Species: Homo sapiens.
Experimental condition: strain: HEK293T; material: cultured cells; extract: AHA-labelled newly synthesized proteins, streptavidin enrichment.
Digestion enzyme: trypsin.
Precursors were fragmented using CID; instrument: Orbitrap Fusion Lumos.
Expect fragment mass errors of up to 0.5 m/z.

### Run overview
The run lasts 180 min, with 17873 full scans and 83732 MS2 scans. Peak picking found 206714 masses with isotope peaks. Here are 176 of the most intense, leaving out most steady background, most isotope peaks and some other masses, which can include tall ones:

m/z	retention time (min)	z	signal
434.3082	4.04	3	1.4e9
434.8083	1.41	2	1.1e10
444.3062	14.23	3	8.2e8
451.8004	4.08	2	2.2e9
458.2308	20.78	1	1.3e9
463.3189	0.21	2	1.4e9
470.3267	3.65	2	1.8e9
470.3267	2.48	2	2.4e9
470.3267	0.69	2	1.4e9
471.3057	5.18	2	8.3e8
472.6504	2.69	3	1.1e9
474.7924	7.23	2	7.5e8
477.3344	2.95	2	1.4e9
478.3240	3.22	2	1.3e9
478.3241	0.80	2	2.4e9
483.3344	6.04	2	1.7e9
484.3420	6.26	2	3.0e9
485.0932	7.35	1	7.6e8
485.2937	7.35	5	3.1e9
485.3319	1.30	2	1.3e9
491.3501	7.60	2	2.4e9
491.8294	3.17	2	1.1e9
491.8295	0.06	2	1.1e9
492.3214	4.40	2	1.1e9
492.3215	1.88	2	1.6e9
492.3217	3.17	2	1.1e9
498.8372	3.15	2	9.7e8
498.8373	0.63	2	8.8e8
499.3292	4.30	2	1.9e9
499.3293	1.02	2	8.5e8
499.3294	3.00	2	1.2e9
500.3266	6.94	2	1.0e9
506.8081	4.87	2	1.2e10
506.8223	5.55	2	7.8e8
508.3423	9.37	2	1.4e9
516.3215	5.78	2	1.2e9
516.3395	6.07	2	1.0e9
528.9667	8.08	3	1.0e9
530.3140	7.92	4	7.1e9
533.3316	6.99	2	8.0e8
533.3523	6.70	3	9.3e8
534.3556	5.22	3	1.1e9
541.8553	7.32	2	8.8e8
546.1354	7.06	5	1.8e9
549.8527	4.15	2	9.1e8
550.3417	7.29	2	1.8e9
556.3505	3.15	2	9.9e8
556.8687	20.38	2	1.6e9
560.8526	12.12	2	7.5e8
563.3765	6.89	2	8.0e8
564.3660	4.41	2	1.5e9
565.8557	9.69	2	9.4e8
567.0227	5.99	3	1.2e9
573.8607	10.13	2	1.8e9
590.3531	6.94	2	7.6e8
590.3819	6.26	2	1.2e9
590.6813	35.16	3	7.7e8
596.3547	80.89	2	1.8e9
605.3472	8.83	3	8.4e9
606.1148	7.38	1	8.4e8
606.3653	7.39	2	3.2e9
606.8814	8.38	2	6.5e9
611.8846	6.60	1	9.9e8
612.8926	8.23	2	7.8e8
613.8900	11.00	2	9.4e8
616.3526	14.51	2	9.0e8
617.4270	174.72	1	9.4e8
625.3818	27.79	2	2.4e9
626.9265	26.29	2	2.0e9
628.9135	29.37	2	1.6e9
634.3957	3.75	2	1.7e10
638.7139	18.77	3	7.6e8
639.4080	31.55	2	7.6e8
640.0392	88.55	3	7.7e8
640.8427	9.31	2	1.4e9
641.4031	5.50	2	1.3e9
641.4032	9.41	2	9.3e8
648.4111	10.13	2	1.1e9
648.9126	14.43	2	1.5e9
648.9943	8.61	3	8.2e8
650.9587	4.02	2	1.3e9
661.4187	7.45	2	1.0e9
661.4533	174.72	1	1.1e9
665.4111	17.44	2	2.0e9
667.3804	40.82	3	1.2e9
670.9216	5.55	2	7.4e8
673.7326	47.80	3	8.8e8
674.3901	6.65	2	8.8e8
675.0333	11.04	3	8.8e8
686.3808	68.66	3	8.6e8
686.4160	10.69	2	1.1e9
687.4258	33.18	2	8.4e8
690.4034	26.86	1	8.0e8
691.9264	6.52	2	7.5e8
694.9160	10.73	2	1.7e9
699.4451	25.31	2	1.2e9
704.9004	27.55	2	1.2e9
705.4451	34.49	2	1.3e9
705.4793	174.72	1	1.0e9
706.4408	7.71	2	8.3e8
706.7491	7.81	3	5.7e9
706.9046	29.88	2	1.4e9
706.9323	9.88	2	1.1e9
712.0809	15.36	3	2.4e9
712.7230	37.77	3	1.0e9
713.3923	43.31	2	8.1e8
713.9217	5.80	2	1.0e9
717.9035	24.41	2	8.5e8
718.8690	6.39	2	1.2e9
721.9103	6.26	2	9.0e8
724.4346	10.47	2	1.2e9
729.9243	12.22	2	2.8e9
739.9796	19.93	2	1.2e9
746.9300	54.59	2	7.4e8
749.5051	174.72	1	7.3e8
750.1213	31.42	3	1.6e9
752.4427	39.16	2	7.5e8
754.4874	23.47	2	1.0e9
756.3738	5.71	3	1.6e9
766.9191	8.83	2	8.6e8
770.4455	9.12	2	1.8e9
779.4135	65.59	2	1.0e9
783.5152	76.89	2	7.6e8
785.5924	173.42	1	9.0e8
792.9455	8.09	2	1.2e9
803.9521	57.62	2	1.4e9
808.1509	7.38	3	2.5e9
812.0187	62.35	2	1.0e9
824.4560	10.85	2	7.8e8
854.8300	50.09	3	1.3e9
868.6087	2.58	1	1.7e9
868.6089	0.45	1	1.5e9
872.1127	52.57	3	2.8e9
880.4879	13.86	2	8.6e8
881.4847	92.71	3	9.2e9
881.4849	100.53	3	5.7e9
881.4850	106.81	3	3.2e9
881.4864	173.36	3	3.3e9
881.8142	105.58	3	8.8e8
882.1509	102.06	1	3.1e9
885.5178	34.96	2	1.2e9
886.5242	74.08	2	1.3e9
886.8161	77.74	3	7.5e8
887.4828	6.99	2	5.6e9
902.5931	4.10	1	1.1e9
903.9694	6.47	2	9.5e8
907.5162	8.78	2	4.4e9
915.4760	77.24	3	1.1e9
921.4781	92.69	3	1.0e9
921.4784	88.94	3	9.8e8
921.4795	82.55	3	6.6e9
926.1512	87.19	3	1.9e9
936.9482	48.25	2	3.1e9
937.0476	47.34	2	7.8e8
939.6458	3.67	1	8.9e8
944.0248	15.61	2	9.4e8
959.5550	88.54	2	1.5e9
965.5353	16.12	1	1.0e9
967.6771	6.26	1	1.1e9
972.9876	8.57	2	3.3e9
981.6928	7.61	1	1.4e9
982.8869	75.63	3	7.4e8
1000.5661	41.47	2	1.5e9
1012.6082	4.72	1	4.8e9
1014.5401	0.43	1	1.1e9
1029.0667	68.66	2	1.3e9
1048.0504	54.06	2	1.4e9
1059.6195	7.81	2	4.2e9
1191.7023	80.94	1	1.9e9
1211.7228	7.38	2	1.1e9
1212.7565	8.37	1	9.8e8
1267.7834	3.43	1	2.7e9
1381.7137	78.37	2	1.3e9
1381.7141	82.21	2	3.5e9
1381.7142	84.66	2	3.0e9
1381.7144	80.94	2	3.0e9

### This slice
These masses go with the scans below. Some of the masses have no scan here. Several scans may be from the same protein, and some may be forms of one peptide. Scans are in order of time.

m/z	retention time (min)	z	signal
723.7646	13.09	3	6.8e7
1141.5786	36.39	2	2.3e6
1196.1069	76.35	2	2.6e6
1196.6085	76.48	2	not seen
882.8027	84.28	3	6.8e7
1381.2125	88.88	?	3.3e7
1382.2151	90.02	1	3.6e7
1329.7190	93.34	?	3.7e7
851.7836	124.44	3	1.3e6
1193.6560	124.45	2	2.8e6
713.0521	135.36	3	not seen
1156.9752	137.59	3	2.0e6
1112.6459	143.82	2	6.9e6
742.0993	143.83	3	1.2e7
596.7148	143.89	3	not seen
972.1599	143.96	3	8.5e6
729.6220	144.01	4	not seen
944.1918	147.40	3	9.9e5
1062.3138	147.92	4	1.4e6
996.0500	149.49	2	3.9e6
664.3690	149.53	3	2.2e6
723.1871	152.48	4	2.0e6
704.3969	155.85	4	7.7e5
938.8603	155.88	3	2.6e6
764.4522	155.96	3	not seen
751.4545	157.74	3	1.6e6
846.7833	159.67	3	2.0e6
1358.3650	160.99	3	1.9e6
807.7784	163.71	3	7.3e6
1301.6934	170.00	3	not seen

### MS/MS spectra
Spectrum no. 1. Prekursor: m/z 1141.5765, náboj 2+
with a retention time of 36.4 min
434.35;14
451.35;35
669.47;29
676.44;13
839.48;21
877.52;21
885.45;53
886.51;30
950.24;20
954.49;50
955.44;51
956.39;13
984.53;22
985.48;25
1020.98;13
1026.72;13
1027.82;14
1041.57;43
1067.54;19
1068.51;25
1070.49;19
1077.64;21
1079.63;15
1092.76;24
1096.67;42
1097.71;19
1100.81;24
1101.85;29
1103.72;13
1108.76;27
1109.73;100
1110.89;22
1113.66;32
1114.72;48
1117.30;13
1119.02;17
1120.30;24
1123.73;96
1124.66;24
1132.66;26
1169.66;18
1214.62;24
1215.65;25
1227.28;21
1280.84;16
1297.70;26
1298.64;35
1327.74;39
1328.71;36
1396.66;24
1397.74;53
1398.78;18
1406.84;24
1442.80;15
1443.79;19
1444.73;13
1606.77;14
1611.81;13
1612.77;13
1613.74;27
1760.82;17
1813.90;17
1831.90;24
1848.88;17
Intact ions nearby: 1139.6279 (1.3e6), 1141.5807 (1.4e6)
Peptide call: (+304.21)-EQNYDLTEVSESMK(+304.21) isolated at M+1 (prob. 60%); alternatively (+304.21)-EQN(+0.98)YDLTEVSESMK(+304.21) (prob. 25%); alternatively (+304.21)-EQ(+0.98)NYDLTEVSESMK(+304.21) (prob. 10%)
The 1 Da shift has two readings: isotope or deamidation.
What each peak is for the leading candidate: 434.35 b1 or y1-17; 451.35 y1; 669.47 y3; 676.44 b3; 839.48 b4; 885.45 y5; 886.51 y5+i; 954.49 b5; 984.53 y6; 1067.54 b6; 1113.66 y7; 1214.62 y8; 1297.70 b8; 1327.74 y9; 1328.71 y9+i; 1396.66 b9; 1442.80 y10; 1813.90 b13-17

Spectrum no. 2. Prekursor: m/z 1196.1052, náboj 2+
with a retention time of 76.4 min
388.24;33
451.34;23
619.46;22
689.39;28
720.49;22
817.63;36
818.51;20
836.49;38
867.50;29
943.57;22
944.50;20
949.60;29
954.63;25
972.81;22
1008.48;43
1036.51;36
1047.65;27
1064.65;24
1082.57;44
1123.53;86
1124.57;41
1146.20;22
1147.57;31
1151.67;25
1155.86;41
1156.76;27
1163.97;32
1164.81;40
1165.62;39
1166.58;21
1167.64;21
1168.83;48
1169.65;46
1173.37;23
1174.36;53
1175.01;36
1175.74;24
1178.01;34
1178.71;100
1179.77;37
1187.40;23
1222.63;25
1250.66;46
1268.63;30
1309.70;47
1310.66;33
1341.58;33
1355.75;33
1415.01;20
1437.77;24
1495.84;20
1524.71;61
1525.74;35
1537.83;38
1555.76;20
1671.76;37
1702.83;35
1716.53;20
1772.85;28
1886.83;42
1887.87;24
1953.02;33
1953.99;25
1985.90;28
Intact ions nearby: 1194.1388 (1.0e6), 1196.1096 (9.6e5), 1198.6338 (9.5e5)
Peptide call: (+304.21)-TVNTFSQSVSSLFGEDNVR (prob. 99%)
What each peak is: 388.24 y3; 619.46 b3; 689.39 y6; 720.49 b4; 836.49 y7 or y15(2+); 867.50 b5; 949.60 y8; 954.63 b6; 1036.51 y9; 1064.65 b7-18; 1082.57 b7; 1123.53 y10; 1124.57 y10+i; 1151.67 b8-18; 1187.40 prec-18(2+); 1222.63 y11; 1250.66 b9-18; 1268.63 b9; 1309.70 y12; 1310.66 y12+i; 1355.75 b10; 1437.77 y13; 1524.71 y14; 1525.74 y14+i; 1537.83 b12-18; 1555.76 b12; 1671.76 y15; 1702.83 b13; 1772.85 y16; 1886.83 y17; 1887.87 y17+i; 1985.90 y18

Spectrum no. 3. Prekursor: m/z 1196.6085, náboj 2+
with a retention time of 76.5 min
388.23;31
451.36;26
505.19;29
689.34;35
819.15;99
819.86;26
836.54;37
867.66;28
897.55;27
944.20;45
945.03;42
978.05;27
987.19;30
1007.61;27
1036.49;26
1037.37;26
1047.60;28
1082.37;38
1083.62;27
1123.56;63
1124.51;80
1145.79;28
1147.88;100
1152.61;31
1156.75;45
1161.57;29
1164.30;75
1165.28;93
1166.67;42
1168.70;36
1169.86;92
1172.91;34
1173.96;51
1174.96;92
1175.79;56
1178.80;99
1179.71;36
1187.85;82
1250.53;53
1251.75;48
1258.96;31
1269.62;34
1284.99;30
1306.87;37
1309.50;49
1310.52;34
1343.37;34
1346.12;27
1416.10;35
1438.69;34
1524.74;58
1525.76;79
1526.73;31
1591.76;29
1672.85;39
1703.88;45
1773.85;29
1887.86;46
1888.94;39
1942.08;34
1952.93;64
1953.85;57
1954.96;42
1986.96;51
Compared with scan 2, the neutral mass is about 1.01 Da heavier. The peaks in common include that scan's b5, y3, y6, y9, y10 and y12.
Peptide call: (+304.21)-TVNTFSQ(+0.98)SVSSLFGEDNVR (prob. 90%)
What each peak is: 388.23 y3; 505.19 b2; 689.34 y6; 836.54 y7; 867.66 b5; 1036.49 y9; 1083.62 b7; 1123.56 y10; 1152.61 b8-18; 1187.85 prec-18(2+); 1269.62 b9; 1309.50 y12; 1310.52 y12+i; 1438.69 y13; 1525.76 y14; 1526.73 y14+i; 1672.85 y15; 1703.88 b13; 1773.85 y16; 1887.86 y17; 1888.94 y17+i; 1986.96 y18

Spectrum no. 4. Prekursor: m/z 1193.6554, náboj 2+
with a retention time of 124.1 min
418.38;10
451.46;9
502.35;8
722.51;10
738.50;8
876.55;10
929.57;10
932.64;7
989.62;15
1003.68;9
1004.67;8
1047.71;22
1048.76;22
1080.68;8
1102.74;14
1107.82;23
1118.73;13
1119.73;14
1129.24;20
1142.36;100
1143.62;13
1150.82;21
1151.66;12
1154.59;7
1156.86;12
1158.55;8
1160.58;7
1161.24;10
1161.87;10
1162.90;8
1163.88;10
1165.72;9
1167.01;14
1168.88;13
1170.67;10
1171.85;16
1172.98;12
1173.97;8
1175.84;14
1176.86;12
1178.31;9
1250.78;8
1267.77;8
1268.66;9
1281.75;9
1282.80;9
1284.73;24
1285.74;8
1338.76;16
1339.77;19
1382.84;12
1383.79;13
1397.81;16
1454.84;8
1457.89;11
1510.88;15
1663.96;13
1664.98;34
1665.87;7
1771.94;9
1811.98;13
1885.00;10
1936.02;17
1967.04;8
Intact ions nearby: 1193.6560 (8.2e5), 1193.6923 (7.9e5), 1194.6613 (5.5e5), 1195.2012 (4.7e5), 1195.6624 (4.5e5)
Peptide call: (+304.21)-DNTQLLINQLWQLPTER (prob. 90%)
What each peak is: 502.35 y4; 876.55 b5; 929.57 y7; 989.62 b6; 1102.74 b7; 1170.67 y9; 1267.77 y10-17; 1284.73 y10; 1285.74 y10+i; 1397.81 y11; 1457.89 b10; 1510.88 y12; 1771.94 b12; 1885.00 b13; 1967.04 y16

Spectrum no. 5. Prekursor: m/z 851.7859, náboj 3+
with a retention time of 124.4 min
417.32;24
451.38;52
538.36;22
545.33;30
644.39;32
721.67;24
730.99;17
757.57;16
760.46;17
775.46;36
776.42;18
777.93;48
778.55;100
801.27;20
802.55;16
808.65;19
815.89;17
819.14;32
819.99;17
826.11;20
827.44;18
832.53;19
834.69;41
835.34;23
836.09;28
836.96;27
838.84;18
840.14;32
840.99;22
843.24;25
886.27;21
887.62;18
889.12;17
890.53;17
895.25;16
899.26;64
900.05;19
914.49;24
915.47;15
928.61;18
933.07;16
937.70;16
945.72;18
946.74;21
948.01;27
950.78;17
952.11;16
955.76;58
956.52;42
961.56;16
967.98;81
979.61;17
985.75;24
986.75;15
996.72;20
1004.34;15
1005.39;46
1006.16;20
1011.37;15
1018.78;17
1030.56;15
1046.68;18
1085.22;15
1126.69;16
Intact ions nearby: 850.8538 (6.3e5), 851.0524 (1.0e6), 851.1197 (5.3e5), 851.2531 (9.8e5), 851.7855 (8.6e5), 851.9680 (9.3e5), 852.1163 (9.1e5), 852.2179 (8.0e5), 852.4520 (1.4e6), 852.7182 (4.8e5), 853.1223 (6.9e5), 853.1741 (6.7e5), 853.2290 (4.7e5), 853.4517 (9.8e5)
Peptide call: (+304.21)-YM(+15.99)SVNQAAQQLLEIVQNQR (prob. 90%)
What each peak is: 417.32 y3; 545.33 y4; 644.39 y5; 721.67 b10(2+); 757.57 y6; 777.93 b11(2+); 834.69 b12(2+); 899.26 b13(2+); 955.76 b14(2+); 1005.39 b15(2+)

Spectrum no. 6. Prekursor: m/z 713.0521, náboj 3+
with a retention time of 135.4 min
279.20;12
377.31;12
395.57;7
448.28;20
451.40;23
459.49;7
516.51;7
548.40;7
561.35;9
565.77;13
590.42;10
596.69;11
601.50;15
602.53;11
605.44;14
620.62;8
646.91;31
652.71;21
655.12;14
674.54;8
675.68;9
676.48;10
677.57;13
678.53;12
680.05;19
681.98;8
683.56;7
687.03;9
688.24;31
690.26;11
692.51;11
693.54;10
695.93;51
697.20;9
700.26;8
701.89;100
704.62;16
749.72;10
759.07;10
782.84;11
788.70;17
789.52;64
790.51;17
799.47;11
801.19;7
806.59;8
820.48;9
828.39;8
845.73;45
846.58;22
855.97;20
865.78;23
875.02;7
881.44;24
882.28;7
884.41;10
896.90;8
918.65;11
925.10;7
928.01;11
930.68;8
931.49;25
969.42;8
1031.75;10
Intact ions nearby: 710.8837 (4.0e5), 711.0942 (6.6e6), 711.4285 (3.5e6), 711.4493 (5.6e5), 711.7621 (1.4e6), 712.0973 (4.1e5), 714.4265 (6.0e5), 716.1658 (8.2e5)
Peptide call: (+304.21)-ELELQFDLGNLLASDR (prob. 99%)
What each peak is: 377.31 y3; 448.28 y4; 561.35 y5; 646.91 b8(2+); 674.54 y6; 675.68 b9(2+); 676.48 b3; 788.70 y7; 845.73 b12(2+) or y8; 881.44 b13(2+)

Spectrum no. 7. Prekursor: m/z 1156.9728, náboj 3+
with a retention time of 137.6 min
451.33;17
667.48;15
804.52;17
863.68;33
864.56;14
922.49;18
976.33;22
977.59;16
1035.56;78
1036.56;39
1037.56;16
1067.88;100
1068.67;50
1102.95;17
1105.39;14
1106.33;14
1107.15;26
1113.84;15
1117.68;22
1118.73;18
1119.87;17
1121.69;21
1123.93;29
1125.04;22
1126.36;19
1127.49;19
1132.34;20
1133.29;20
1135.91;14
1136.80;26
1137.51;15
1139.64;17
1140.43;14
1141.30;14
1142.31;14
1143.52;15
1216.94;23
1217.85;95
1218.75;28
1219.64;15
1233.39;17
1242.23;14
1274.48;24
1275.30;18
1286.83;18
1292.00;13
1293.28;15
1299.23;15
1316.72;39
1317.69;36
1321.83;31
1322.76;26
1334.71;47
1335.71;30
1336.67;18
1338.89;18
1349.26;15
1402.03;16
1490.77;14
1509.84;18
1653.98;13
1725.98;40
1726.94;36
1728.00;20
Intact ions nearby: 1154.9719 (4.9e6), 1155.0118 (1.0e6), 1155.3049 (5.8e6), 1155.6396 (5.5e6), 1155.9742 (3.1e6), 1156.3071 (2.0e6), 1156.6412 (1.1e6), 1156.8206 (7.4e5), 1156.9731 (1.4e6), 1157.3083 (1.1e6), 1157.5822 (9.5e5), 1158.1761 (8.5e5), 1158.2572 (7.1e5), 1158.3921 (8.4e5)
Peptide call: (+304.21)-SGAESWLPTTPPTIPQALN(+0.98)IITAHSEK(+304.21) (prob. 60%); alternatively (+304.21)-SGAESWLPTTPPTIPQ(+0.98)ALNIITAHSEK(+304.21) (prob. 20%); alternatively (+304.21)-SGAESWLPTTPPTIPQALNIITAHSEK(+304.21) isolated at M+1 (prob. 10%)
The 1 Da shift has two readings: isotope or deamidation.
What each peak is for the leading candidate: 451.33 y1; 667.48 y3; 804.52 y4; 922.49 b6; 1035.56 b7; 1036.56 b7+i; 1067.88 y17(2+) or b18-18(2+); 1217.85 y20(2+); 1274.48 y21(2+); 1316.72 b10-18; 1317.69 y9; 1334.71 b10; 1335.71 b10+i; 1402.03 b24(2+) or y23-18(2+); 1509.84 b26(2+)

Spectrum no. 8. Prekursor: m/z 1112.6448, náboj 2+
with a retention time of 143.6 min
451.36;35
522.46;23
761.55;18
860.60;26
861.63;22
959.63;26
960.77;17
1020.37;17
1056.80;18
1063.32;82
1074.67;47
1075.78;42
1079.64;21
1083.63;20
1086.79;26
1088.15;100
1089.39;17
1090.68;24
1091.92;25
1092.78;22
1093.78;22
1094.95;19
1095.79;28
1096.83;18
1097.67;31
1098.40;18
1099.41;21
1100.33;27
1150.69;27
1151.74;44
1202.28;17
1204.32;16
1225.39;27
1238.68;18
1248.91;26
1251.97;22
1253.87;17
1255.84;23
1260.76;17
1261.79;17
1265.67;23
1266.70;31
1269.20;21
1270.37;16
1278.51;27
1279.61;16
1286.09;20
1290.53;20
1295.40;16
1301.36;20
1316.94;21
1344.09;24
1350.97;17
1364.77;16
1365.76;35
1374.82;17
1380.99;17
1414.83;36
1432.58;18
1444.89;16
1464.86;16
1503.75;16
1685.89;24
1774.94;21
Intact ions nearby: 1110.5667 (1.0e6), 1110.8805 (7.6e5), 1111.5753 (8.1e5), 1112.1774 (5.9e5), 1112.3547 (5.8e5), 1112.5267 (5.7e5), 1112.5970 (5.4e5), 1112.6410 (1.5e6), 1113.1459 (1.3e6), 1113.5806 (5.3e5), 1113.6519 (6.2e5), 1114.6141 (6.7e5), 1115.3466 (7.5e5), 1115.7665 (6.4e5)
Peptide call: (+304.21)-QSQLVVDWLESIAK(+304.21) (prob. 99%)
What each peak is: 451.36 y1; 522.46 y2; 761.55 b4; 860.60 b5; 959.63 b6; 960.77 b6+i; 1074.67 b7; 1150.69 y7; 1260.76 b8; 1265.67 y8; 1364.77 y9; 1685.89 b12-17

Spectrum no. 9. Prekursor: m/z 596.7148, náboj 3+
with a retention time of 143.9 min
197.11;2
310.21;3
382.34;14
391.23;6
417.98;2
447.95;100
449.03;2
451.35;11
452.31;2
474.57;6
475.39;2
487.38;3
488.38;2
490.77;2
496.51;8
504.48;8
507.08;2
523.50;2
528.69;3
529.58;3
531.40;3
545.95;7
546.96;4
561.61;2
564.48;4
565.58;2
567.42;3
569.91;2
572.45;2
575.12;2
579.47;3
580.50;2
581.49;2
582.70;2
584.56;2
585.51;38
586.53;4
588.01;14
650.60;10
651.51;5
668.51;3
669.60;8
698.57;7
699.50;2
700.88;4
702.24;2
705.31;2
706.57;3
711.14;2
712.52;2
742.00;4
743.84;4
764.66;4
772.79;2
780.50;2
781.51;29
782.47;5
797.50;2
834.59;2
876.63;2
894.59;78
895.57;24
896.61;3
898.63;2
Peptide call: (+304.21)-YISLLPVIPVTLR (prob. 99%)
What each peak is: 447.95 y8(2+); 504.48 y9(2+); 567.42 y5-18; 585.51 y5; 586.53 y5+i; 650.60 b9(2+) or b3-18; 668.51 b3; 698.57 y6; 699.50 y6+i; 781.51 b4; 782.47 b4+i; 797.50 y7; 894.59 y8 or b5

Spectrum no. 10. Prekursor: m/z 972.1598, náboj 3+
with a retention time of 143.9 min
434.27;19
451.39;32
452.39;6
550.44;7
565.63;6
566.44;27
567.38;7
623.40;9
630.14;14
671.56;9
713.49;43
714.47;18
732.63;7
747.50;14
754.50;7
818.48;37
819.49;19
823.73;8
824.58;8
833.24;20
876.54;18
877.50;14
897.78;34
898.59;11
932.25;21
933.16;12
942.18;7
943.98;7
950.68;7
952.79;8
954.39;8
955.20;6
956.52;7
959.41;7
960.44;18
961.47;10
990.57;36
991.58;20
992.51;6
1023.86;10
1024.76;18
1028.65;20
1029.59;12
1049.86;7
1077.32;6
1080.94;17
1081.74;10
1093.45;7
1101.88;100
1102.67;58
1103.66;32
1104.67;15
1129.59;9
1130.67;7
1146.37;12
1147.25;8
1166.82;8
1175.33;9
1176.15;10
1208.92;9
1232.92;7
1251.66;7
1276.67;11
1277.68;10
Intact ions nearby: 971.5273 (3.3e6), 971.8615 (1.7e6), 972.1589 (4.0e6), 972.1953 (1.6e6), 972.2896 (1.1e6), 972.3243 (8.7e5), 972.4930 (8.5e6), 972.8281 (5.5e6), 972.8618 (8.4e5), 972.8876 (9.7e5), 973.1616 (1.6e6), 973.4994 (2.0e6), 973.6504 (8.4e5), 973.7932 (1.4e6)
Peptide call: (+304.21)-EPSEAPITFDADSFLNYFDK(+304.21) (prob. 99%)
What each peak is: 434.27 b1; 451.39 y1; 452.39 y1+i; 566.44 y2; 567.38 y2+i; 713.49 y3; 714.47 y3+i; 747.50 b4; 818.48 b5; 819.49 b5+i; 833.24 b13(2+); 876.54 y4; 897.78 b14-18(2+); 943.98 y13(2+); 990.57 y5; 991.58 y5+i; 1028.65 b7; 1029.59 b7+i; 1101.88 b17(2+); 1103.66 y6; 1104.67 y6+i; 1129.59 b8; 1130.67 b8+i; 1175.33 b18(2+); 1276.67 b9; 1277.68 b9+i

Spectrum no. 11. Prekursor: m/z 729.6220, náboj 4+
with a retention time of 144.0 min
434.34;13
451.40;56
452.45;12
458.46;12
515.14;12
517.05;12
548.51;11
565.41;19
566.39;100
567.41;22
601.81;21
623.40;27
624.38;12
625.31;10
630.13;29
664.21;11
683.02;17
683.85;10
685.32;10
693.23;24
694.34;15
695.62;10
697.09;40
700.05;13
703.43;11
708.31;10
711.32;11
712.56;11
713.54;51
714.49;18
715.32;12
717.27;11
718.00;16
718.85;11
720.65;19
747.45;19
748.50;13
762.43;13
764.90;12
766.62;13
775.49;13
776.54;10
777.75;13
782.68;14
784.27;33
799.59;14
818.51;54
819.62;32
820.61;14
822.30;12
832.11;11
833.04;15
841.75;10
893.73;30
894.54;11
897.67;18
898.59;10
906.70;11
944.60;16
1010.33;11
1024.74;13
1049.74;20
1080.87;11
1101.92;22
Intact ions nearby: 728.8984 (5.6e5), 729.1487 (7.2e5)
Peptide call: (+304.21)-EPSEAPITFDADSFLNYFDK(+304.21) isolated at M+1 (prob. 85%); alternatively (+304.21)-EPSEAPITFDADSFLN(+0.98)YFDK(+304.21) (prob. 5%)
The 1 Da shift has two readings: isotope or deamidation.
What each peak is for the leading candidate: 434.34 b1; 451.40 y1; 452.45 y1+i; 566.39 y2; 567.41 y2+i; 713.54 y3; 714.49 y3+i; 747.45 b4; 762.43 y10(2+); 818.51 b5; 819.62 b5+i; 833.04 b13(2+); 893.73 y12(2+); 906.70 b14(2+)

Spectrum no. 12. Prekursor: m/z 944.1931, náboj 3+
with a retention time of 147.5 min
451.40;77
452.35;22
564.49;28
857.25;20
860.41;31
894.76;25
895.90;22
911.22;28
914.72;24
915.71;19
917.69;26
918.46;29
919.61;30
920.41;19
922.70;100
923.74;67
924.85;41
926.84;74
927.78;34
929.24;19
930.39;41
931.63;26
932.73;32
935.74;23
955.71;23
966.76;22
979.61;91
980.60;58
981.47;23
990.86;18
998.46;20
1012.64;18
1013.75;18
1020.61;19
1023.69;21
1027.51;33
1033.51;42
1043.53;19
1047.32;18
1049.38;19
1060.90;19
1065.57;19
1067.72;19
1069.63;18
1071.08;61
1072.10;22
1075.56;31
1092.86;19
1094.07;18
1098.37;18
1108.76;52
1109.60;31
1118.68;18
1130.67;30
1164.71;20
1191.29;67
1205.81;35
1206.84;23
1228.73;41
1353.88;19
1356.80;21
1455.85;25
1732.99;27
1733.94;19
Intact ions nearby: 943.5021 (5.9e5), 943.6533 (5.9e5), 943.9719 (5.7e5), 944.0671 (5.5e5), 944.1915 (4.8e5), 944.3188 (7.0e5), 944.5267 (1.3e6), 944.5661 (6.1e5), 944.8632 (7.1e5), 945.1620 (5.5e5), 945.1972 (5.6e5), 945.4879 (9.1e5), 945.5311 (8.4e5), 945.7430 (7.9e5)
Peptide call: (+304.21)-FAPM(+15.99)LVPYIWQNQPFNLK(+304.21) (prob. 90%)
What each peak is: 451.40 y1; 564.49 y2; 922.70 y5; 923.74 y5+i; 926.84 y12(2+); 979.61 b6; 980.60 b6+i; 1164.71 y7

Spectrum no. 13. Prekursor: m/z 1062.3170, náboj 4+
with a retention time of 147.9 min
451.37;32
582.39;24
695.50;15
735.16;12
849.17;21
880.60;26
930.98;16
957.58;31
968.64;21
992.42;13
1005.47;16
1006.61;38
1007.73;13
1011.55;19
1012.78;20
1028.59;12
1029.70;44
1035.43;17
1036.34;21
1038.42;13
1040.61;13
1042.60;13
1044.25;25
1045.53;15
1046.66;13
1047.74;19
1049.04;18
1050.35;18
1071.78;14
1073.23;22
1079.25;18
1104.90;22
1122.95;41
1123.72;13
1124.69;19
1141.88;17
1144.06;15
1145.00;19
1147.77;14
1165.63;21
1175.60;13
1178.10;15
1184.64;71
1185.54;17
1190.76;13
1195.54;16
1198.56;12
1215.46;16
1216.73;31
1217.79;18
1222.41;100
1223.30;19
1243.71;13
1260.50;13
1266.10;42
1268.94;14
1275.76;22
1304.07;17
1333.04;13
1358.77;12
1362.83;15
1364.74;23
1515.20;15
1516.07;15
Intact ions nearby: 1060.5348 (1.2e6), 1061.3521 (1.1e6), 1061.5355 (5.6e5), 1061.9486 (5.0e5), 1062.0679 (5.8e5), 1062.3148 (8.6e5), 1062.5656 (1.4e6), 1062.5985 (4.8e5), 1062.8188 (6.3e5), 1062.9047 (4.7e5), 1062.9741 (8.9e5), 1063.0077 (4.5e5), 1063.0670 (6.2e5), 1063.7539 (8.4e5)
Peptide call: no confident match

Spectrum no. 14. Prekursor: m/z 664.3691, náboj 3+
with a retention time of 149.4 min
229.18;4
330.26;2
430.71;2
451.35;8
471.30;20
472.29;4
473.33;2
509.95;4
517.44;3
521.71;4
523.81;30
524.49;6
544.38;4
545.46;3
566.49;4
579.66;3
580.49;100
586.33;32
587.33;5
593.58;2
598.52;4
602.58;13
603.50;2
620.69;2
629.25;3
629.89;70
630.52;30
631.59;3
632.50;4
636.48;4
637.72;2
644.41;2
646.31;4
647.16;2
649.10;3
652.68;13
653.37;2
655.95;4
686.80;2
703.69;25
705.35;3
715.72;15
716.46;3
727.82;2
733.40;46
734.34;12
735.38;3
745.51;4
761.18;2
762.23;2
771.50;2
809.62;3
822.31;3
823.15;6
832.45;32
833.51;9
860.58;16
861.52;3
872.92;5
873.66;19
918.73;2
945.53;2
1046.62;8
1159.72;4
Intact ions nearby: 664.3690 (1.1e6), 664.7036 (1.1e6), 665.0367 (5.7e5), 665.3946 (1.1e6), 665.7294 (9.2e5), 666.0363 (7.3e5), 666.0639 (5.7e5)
Peptide call: (+304.21)-IDVIDWLVFDPAQR (prob. 99%)
What each peak is: 471.30 y4; 472.29 y4+i; 523.81 b6(2+); 566.49 y9(2+); 580.49 b7(2+); 586.33 y5; 587.33 y5+i; 629.89 b8(2+); 632.50 b3; 703.69 b9(2+); 733.40 y6; 734.34 y6+i; 745.51 b4; 809.62 b11(2+); 832.45 y7; 833.51 y7+i; 860.58 b5; 861.52 b5+i; 945.53 y8; 1046.62 b6; 1159.72 b7

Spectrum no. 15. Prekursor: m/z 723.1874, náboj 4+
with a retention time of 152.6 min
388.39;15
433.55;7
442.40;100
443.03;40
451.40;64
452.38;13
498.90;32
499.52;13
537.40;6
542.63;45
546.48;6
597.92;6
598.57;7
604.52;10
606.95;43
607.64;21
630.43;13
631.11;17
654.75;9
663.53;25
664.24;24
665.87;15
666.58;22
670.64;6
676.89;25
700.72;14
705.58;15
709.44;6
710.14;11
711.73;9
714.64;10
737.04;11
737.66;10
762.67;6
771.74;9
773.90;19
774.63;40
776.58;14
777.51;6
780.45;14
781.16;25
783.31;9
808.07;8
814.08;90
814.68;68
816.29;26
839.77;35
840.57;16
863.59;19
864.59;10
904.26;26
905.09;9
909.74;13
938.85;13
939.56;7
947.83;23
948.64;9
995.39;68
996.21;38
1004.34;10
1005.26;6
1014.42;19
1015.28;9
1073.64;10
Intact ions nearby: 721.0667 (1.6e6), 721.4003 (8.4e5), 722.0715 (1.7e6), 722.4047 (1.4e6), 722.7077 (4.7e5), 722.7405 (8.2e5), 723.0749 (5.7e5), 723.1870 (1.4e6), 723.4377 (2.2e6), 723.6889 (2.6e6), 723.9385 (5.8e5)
Peptide call: (+304.21)-SLVTASPLWASFLESLK(+304.21)K(+304.21) (prob. 99%)
What each peak is: 442.40 y2(2+); 451.40 y1; 452.38 y1+i; 498.90 y3(2+); 537.40 b8(2+); 542.63 y4(2+); 604.52 b3; 630.43 b9(2+); 663.53 y6(2+); 665.87 b10(2+); 705.58 b4 or y13(3+); 709.44 b11(2+); 737.04 y7(2+); 776.58 b5; 777.51 b5+i; 783.31 b12(2+); 816.29 y9(2+); 839.77 b13(2+); 863.59 b6; 864.59 b6+i; 904.26 b14(2+); 947.83 b15(2+); 995.39 b16-18(2+); 1004.34 b16(2+); 1014.42 y12(2+); 1073.64 b8

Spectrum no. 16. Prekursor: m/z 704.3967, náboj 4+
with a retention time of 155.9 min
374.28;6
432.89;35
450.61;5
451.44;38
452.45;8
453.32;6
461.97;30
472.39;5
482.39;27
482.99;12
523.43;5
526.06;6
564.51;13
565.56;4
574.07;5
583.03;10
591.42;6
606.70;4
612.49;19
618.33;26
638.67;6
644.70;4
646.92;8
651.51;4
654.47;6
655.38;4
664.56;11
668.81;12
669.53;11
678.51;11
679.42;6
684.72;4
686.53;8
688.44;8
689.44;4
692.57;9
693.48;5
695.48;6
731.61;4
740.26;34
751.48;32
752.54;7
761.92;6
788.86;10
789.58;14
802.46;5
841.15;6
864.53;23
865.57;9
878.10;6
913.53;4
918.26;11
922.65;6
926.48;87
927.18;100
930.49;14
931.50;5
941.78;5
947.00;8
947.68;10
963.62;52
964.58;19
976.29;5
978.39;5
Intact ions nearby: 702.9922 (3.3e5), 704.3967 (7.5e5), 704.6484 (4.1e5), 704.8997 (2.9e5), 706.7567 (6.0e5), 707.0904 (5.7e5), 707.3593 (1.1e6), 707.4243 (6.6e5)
Relative to scan 12, the neutral mass is about 16.00 Da lighter. Recurring here: scan 12's y1, y2, y5 and y12(2+). Moved by the same mass: scan 12's b6 to 963.62.
Peptide call: (+304.21)-FAPMLVPYIWQNQPFNLK(+304.21) (prob. 99%)
What each peak is: 432.89 b5(2+); 451.44 y1; 461.97 y5(2+); 482.39 b6(2+); 523.43 b2; 564.51 y2; 565.56 y2+i; 583.03 y7(2+); 668.81 b9(2+); 678.51 y3; 679.42 y3+i; 740.26 y9(2+); 751.48 b4; 752.54 b4+i; 864.53 b5; 865.57 b5+i; 878.10 y11(2+); 922.65 y5; 926.48 y12(2+); 947.00 b13(2+); 963.62 b6; 964.58 b6+i; 976.29 y13(2+)

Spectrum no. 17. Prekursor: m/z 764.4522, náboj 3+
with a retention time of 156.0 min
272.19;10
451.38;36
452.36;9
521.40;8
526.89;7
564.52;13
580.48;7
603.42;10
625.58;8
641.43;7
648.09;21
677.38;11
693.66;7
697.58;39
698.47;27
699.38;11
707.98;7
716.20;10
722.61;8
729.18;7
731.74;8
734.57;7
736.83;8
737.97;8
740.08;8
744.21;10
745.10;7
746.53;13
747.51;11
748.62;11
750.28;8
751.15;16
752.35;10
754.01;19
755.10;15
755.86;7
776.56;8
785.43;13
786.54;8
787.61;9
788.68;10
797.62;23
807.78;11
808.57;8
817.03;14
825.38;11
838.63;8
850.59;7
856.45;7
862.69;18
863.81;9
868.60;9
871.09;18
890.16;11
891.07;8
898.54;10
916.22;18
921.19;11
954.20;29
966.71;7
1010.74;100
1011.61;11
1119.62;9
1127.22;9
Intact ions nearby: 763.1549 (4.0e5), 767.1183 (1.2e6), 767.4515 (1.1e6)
Peptide call: (+304.21)-GHVLLDLLEVLSGQQLPR (prob. 99%)
What each peak is: 272.19 y2; 526.89 b7(2+); 580.48 b3-18; 641.43 y5; 648.09 b9(2+); 677.38 y12(2+); 697.58 b10(2+); 734.57 y13(2+); 754.01 b11(2+); 785.43 y7; 786.54 y7+i; 788.68 b12-18(2+); 797.62 b12(2+); 817.03 b13-18(2+); 838.63 y15-18(2+); 890.16 b14(2+); 898.54 y8; 954.20 b15(2+); 1010.74 b16(2+)

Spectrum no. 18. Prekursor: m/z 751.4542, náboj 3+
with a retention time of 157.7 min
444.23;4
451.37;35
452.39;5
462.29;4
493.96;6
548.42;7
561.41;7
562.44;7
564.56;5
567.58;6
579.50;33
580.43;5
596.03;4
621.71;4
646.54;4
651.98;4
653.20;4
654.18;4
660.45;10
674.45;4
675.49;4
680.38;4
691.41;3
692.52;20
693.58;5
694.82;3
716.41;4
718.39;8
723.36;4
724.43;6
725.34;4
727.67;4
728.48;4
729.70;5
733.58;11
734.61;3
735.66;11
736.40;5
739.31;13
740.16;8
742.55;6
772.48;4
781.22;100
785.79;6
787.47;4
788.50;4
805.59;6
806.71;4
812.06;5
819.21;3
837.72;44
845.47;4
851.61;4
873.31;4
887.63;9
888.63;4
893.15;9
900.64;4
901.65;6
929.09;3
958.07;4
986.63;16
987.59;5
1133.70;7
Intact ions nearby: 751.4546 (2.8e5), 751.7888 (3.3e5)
Peptide call: (+304.21)-IDQLIVFGEQLIQK(+304.21) (prob. 99%)
What each peak is: 451.37 y1; 452.39 y1+i; 561.41 y2-18; 562.44 y2-17; 579.50 y2; 580.43 y2+i; 660.45 b9(2+); 692.52 y3; 693.58 y3+i; 781.22 b11(2+); 805.59 y4; 837.72 b12(2+); 887.63 b5; 888.63 b5+i; 986.63 b6; 987.59 b6+i; 1133.70 b7

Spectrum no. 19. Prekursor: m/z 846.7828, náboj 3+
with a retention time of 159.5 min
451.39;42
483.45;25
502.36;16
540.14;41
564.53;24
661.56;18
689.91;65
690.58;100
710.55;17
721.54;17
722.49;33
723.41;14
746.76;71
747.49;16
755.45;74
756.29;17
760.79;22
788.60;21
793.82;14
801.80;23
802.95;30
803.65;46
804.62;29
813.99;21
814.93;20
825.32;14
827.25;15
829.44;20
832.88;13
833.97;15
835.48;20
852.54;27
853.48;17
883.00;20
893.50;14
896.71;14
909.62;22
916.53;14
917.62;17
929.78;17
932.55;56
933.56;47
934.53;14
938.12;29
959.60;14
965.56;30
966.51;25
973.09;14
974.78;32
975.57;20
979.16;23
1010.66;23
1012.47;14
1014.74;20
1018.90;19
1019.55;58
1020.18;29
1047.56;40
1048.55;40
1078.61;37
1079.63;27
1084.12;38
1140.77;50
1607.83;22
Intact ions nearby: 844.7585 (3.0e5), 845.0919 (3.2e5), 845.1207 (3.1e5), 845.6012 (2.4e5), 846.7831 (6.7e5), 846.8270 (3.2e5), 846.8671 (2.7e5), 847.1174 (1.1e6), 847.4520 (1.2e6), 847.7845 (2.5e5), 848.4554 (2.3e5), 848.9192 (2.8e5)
Peptide call: (+304.21)-ESSLMLLDQGLDPLGYEIQL (prob. 90%)
What each peak is: 483.45 b6(2+); 502.36 y4; 661.56 b9(2+); 689.91 b10(2+); 721.54 b4; 722.49 y6; 723.41 y6+i; 746.76 b11(2+); 835.48 y7; 852.54 b5 or b13(2+); 932.55 y8; 965.56 b6; 1047.56 y9; 1078.61 b7; 1079.63 b7+i

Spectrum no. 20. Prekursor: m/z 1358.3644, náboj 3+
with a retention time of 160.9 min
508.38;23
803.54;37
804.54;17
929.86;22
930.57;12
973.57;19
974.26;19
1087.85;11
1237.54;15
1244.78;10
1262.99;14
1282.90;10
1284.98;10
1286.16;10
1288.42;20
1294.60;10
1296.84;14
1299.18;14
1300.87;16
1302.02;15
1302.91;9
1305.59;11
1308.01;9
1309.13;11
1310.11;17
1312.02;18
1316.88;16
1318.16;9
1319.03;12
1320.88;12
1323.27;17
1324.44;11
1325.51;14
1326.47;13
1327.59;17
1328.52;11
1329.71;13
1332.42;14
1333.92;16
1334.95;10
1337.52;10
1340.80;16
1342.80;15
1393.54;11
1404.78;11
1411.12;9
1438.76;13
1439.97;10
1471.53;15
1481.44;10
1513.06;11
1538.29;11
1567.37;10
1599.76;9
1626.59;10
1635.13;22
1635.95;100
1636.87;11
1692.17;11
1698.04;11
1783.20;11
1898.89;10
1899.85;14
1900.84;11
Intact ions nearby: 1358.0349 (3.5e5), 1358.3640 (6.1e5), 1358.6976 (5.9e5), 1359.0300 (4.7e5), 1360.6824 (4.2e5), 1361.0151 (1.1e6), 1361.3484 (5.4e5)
Peptide call: (+304.21)-EAANLPPEDDDQWLDLSPDQ(+0.98)LDQLLQEAVGK(+304.21) isolated at M+1 (prob. 45%); alternatively (+304.21)-EAANLPPEDDDQWLDLSPDQLDQLLQEAVGK(+304.21) isolated at M+2 (prob. 20%); alternatively (+304.21)-EAANLPPEDDDQWLDLSPDQLDQ(+0.98)LLQEAVGK(+304.21) isolated at M+1 (prob. 5%); alternatively another sequence or form (prob. 30%)
The 1 Da shift has two readings: isotope or deamidation.
What each peak is for the leading candidate: 508.38 y2; 803.54 b5; 804.54 b5+i; 973.57 y15(2+); 1087.85 y17(2+); 1237.54 y19(2+); 1404.78 y10; 1471.53 b11; 1513.06 b24(2+); 1538.29 y24(2+); 1599.76 b12; 1692.17 y27(2+); 1698.04 b27(2+); 1783.20 b29(2+); 1898.89 b14

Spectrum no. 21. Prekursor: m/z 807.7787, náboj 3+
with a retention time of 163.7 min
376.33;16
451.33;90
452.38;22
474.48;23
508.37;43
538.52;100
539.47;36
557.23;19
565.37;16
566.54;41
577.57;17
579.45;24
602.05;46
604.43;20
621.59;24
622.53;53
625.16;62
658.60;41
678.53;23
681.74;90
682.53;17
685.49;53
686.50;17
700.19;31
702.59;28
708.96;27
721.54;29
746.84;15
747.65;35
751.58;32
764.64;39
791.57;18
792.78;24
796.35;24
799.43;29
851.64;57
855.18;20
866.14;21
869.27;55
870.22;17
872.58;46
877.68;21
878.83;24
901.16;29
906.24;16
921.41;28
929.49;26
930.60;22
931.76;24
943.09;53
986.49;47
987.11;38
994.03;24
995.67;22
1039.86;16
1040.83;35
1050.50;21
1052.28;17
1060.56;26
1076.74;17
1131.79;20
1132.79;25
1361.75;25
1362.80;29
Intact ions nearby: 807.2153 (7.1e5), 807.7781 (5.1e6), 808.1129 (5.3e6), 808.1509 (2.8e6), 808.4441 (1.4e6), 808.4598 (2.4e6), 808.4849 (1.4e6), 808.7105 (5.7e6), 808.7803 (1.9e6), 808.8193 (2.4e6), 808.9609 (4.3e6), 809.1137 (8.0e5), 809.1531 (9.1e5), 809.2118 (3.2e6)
Peptide call: (+304.21)-FLILGDIDGLMDEFSK(+304.21) (prob. 99%)
What each peak is: 451.33 y1; 538.52 y2; 539.47 y2+i; 565.37 b2; 625.16 b9(2+); 678.53 b3; 681.74 b10(2+); 685.49 y3; 686.50 y3+i; 746.84 b11(2+); 791.57 b4; 869.27 b13(2+); 872.58 y13(2+); 929.49 y5; 986.49 b15(2+); 1060.56 y6; 1076.74 b7; 1361.75 b10

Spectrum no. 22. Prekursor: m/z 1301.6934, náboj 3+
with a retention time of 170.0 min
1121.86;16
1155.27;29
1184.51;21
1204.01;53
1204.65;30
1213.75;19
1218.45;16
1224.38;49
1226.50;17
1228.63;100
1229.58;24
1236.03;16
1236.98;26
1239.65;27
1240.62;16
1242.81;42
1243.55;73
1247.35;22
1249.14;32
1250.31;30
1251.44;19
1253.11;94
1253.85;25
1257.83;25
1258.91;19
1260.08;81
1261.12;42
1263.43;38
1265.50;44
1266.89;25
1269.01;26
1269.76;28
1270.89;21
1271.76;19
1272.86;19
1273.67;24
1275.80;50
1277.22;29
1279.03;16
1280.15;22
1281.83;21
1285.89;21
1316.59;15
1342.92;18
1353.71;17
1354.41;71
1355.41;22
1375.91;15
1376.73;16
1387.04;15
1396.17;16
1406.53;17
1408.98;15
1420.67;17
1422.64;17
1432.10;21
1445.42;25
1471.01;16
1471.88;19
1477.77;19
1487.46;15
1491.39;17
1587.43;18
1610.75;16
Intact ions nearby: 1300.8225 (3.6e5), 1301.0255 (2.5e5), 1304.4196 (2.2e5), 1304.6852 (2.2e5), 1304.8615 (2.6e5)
Peptide call: none found

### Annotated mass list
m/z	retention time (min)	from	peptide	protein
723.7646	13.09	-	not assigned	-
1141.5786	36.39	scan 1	(+304.21)-EQNYDLTEVSESMK(+304.21) isolated at M+1 (uncertain)	ECD
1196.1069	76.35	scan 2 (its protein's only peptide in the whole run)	(+304.21)-TVNTFSQSVSSLFGEDNVR	BRI3BP (rests on one peptide)
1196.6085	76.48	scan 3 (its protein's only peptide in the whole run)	(+304.21)-TVNTFSQ(+0.98)SVSSLFGEDNVR	BRI3BP (rests on one peptide)
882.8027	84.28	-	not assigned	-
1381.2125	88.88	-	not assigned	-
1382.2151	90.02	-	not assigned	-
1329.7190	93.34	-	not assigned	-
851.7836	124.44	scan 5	(+304.21)-YM(+15.99)SVNQAAQQLLEIVQNQR	DPH5
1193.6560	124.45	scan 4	(+304.21)-DNTQLLINQLWQLPTER	RRS1
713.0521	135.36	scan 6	(+304.21)-ELELQFDLGNLLASDR	RRS1
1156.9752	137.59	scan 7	(+304.21)-SGAESWLPTTPPTIPQALN(+0.98)IITAHSEK(+304.21) (uncertain)	ECD
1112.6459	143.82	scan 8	(+304.21)-QSQLVVDWLESIAK(+304.21)	NUP107
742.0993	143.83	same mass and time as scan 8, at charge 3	(+304.21)-QSQLVVDWLESIAK(+304.21)	NUP107
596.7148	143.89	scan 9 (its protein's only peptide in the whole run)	(+304.21)-YISLLPVIPVTLR	SCAP (rests on one peptide)
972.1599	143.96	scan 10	(+304.21)-EPSEAPITFDADSFLNYFDK(+304.21)	ECD
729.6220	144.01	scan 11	(+304.21)-EPSEAPITFDADSFLNYFDK(+304.21) isolated at M+1	ECD
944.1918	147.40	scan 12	(+304.21)-FAPM(+15.99)LVPYIWQNQPFNLK(+304.21)	ECD
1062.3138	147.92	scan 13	not assigned	-
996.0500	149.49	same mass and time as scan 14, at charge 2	(+304.21)-IDVIDWLVFDPAQR	NUP107
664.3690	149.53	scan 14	(+304.21)-IDVIDWLVFDPAQR	NUP107
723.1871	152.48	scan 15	(+304.21)-SLVTASPLWASFLESLK(+304.21)K(+304.21)	ECD
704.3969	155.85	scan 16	(+304.21)-FAPMLVPYIWQNQPFNLK(+304.21)	ECD
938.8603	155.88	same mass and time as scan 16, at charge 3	(+304.21)-FAPMLVPYIWQNQPFNLK(+304.21)	ECD
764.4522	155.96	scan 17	(+304.21)-GHVLLDLLEVLSGQQLPR	SYNE2
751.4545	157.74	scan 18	(+304.21)-IDQLIVFGEQLIQK(+304.21)	SYNE2
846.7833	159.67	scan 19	(+304.21)-ESSLMLLDQGLDPLGYEIQL	NUP107
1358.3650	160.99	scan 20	(+304.21)-EAANLPPEDDDQWLDLSPDQ(+0.98)LDQLLQEAVGK(+304.21) isolated at M+1 (only a guess)	ECD, if the peptide is right
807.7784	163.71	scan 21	(+304.21)-FLILGDIDGLMDEFSK(+304.21)	NUP107
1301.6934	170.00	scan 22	not assigned	-

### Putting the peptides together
- Scans 1, 7, 10, 11, 12, 15 and 16: 5 peptides of Protein ecdysoneless homolog (ECD, O95905). These scans cover residues 46-63, 154-180, 325-342, 445-458 and 475-494 of its 644 residues. Scan 20 may belong here too.
- Scans 4 and 6: 2 peptides of Ribosome biogenesis regulatory protein homolog (RRS1, Q15050). These scans cover residues 29-44 and 67-83 of its 365 residues.
- Scans 8, 14, 19 and 21: 4 peptides of Nuclear pore complex protein Nup107 (NUP107, P57740). These scans cover residues 265-278, 518-533, 672-685 and 906-925 of its 925 residues.
- Scans 17 and 18: 2 peptides of Nesprin-2 (SYNE2, Q8WXH0). These scans cover residues 64-81 and 6300-6313 of its 6885 residues.